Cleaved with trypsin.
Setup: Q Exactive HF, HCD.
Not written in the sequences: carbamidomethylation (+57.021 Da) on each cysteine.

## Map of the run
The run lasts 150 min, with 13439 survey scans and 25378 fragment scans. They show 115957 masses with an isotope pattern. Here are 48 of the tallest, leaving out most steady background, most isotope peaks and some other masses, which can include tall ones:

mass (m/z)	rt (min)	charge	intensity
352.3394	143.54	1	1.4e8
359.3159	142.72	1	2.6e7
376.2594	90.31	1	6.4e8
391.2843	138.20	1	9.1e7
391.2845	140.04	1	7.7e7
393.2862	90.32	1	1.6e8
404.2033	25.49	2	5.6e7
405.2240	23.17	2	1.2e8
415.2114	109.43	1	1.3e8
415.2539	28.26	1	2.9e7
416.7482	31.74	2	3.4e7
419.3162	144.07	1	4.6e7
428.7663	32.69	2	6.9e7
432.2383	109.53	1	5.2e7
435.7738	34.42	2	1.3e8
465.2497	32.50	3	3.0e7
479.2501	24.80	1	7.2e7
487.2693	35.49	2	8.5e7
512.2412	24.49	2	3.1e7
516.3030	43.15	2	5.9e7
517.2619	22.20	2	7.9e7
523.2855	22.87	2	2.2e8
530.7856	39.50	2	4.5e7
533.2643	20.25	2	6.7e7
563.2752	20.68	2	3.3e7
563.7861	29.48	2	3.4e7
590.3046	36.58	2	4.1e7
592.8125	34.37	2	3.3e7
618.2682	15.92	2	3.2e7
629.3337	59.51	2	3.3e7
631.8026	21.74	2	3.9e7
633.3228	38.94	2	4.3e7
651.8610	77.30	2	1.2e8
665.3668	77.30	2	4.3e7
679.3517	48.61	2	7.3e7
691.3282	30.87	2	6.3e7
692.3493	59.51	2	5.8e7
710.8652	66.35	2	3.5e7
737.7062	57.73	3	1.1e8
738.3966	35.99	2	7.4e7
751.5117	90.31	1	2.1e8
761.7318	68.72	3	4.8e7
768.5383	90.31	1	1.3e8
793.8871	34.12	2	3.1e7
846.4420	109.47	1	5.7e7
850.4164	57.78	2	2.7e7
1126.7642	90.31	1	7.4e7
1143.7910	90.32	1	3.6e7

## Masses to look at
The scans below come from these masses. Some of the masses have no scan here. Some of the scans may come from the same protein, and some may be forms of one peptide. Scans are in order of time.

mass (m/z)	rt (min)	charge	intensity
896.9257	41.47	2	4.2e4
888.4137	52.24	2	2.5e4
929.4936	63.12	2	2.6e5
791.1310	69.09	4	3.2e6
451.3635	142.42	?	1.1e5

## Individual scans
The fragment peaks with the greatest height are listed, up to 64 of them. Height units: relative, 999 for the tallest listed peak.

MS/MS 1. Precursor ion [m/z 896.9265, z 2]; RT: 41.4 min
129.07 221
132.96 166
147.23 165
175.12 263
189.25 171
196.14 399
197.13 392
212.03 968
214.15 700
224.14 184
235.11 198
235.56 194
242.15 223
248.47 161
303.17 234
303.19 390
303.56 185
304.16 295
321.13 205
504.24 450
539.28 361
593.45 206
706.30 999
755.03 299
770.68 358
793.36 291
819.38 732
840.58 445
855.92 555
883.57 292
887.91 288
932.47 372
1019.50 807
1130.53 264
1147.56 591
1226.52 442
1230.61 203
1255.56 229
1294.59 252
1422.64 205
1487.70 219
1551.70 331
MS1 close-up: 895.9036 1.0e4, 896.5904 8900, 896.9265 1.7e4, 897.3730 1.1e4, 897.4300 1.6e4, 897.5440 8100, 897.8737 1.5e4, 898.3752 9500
Peptide call: QIEQM[Oxidation]QSLISDAEER (prob. 0.99)
Ion assignments:
175.12	y1
214.15	a2
224.14	b2-H2O
242.15	b2
304.16	y2
504.24	y4
706.30	y6
819.38	y7
887.91	precursor-H2O 2+
932.47	y8
1019.50	y9
1130.53	y10-NH3
1147.56	y10
1230.61	y11-CH4SO
1294.59	y11
1487.70	y13-CH4SO
1551.70	y13

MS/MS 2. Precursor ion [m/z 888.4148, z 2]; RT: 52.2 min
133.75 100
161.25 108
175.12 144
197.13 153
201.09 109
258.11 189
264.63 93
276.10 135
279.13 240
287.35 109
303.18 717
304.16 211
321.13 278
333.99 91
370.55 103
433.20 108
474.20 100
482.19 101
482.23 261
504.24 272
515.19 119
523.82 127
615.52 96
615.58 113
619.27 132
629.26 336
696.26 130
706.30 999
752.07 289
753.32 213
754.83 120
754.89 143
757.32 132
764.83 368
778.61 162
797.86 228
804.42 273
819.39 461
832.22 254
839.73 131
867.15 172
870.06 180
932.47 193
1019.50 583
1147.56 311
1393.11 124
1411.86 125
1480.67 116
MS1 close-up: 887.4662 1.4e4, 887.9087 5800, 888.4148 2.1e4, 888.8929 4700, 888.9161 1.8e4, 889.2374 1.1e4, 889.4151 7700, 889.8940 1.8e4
Against scan 1, this peptide measures about 17.02 Da lighter. The peaks in common include that scan's y1, y2, y4, y6, y7, y8, y9 and y10.
Peptide call: [Gln->pyro-Glu]-QIEQM[Oxidation]QSLISDAEER (prob. 0.99)
Ion assignments:
175.12	y1
197.13	a2
201.09	internal-AE
258.11	internal-EQ
276.10	internal-QM[Oxidation]
304.16	y2
433.20	y3
482.23	b4
504.24	y4
619.27	y5
629.26	b5
706.30	y6
757.32	b6
819.39	y7
932.47	y8
1019.50	y9
1147.56	y10

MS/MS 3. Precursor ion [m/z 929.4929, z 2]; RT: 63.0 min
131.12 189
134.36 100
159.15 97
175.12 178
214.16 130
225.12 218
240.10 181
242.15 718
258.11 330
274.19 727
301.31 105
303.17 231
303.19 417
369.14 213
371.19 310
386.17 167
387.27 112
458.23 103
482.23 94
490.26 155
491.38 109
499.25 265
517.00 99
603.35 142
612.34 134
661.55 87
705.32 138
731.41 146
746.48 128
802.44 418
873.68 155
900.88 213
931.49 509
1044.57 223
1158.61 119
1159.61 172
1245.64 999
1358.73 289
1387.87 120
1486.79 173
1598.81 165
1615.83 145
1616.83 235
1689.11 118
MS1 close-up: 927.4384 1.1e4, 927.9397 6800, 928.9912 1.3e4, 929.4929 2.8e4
Peptide call: QLEEIKRNASGDELVR as its M+1 isotope (prob. 0.40) or QLEEIKRN[Deamidated]ASGDELVR (prob. 0.15) or another sequence or form (prob. 0.45)
Either deamidation, or the instrument picked a heavier isotope.
Ion assignments, taking the likeliest candidate:
175.12	y1
214.16	a2
225.12	b2-NH3
242.15	b2
274.19	y2
371.19	b3
387.27	y3
482.23	b4-H2O
1486.79	y13
1598.81	y14-NH3
1615.83	y14
1616.83	y14 M+1

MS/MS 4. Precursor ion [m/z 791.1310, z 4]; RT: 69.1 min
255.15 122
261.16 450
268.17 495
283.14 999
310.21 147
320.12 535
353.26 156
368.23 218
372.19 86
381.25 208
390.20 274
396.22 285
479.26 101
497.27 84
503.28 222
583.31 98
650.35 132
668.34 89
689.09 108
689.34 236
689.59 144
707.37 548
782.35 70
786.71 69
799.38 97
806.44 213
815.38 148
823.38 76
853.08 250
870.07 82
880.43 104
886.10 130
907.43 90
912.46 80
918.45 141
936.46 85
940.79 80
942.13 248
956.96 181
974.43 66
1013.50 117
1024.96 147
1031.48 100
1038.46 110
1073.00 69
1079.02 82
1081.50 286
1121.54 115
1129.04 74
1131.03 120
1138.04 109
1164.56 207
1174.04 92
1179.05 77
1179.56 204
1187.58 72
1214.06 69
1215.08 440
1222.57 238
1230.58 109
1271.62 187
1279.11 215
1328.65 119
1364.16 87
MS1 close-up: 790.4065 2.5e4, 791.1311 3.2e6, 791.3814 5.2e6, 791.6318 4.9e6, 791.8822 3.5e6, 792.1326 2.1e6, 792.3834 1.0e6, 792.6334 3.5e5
Peptide call: SGRSGSSLYQVSTHEQPDSAHGRTGTSTGGR as its M+1 isotope (prob. 0.55) or another sequence or form (prob. 0.45)
Ion assignments:
1215.08	y23 2+
1271.62	y24 2+

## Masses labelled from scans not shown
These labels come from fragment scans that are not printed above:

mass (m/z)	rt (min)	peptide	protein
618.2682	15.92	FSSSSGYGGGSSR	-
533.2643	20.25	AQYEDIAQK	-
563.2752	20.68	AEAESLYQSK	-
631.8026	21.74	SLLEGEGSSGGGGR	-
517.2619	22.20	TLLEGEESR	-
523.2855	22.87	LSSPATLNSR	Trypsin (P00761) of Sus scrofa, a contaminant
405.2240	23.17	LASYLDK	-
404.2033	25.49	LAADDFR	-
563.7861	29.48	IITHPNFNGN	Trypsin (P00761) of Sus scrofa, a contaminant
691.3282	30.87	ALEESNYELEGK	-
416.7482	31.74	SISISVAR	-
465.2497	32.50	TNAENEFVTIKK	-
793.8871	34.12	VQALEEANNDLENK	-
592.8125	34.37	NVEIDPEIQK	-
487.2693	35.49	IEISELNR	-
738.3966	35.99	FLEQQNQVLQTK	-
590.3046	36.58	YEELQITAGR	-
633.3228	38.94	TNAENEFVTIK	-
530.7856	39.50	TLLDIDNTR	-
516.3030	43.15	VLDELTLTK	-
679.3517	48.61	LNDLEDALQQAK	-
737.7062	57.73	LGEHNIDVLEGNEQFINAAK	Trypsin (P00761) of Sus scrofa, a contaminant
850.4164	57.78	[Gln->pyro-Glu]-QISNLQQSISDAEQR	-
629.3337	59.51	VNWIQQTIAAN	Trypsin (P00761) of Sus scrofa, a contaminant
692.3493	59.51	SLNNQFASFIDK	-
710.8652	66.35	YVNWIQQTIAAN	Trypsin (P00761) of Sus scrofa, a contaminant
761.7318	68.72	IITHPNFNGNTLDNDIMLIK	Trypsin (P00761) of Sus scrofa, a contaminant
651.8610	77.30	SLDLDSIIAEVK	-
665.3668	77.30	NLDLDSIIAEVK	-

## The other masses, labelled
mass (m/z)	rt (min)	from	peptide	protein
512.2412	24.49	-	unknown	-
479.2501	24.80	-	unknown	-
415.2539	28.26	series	probably a PEG-type polymer or detergent, in a series with steps of C2H4O	-
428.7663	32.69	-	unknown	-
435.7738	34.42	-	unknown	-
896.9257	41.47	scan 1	QIEQM[Oxidation]QSLISDAEER	-
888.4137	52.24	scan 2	[Gln->pyro-Glu]-QIEQM[Oxidation]QSLISDAEER	-
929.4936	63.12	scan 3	QLEEIKRNASGDELVR as its M+1 isotope (only a guess)	-
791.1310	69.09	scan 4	SGRSGSSLYQVSTHEQPDSAHGRTGTSTGGR as its M+1 isotope (uncertain)	-
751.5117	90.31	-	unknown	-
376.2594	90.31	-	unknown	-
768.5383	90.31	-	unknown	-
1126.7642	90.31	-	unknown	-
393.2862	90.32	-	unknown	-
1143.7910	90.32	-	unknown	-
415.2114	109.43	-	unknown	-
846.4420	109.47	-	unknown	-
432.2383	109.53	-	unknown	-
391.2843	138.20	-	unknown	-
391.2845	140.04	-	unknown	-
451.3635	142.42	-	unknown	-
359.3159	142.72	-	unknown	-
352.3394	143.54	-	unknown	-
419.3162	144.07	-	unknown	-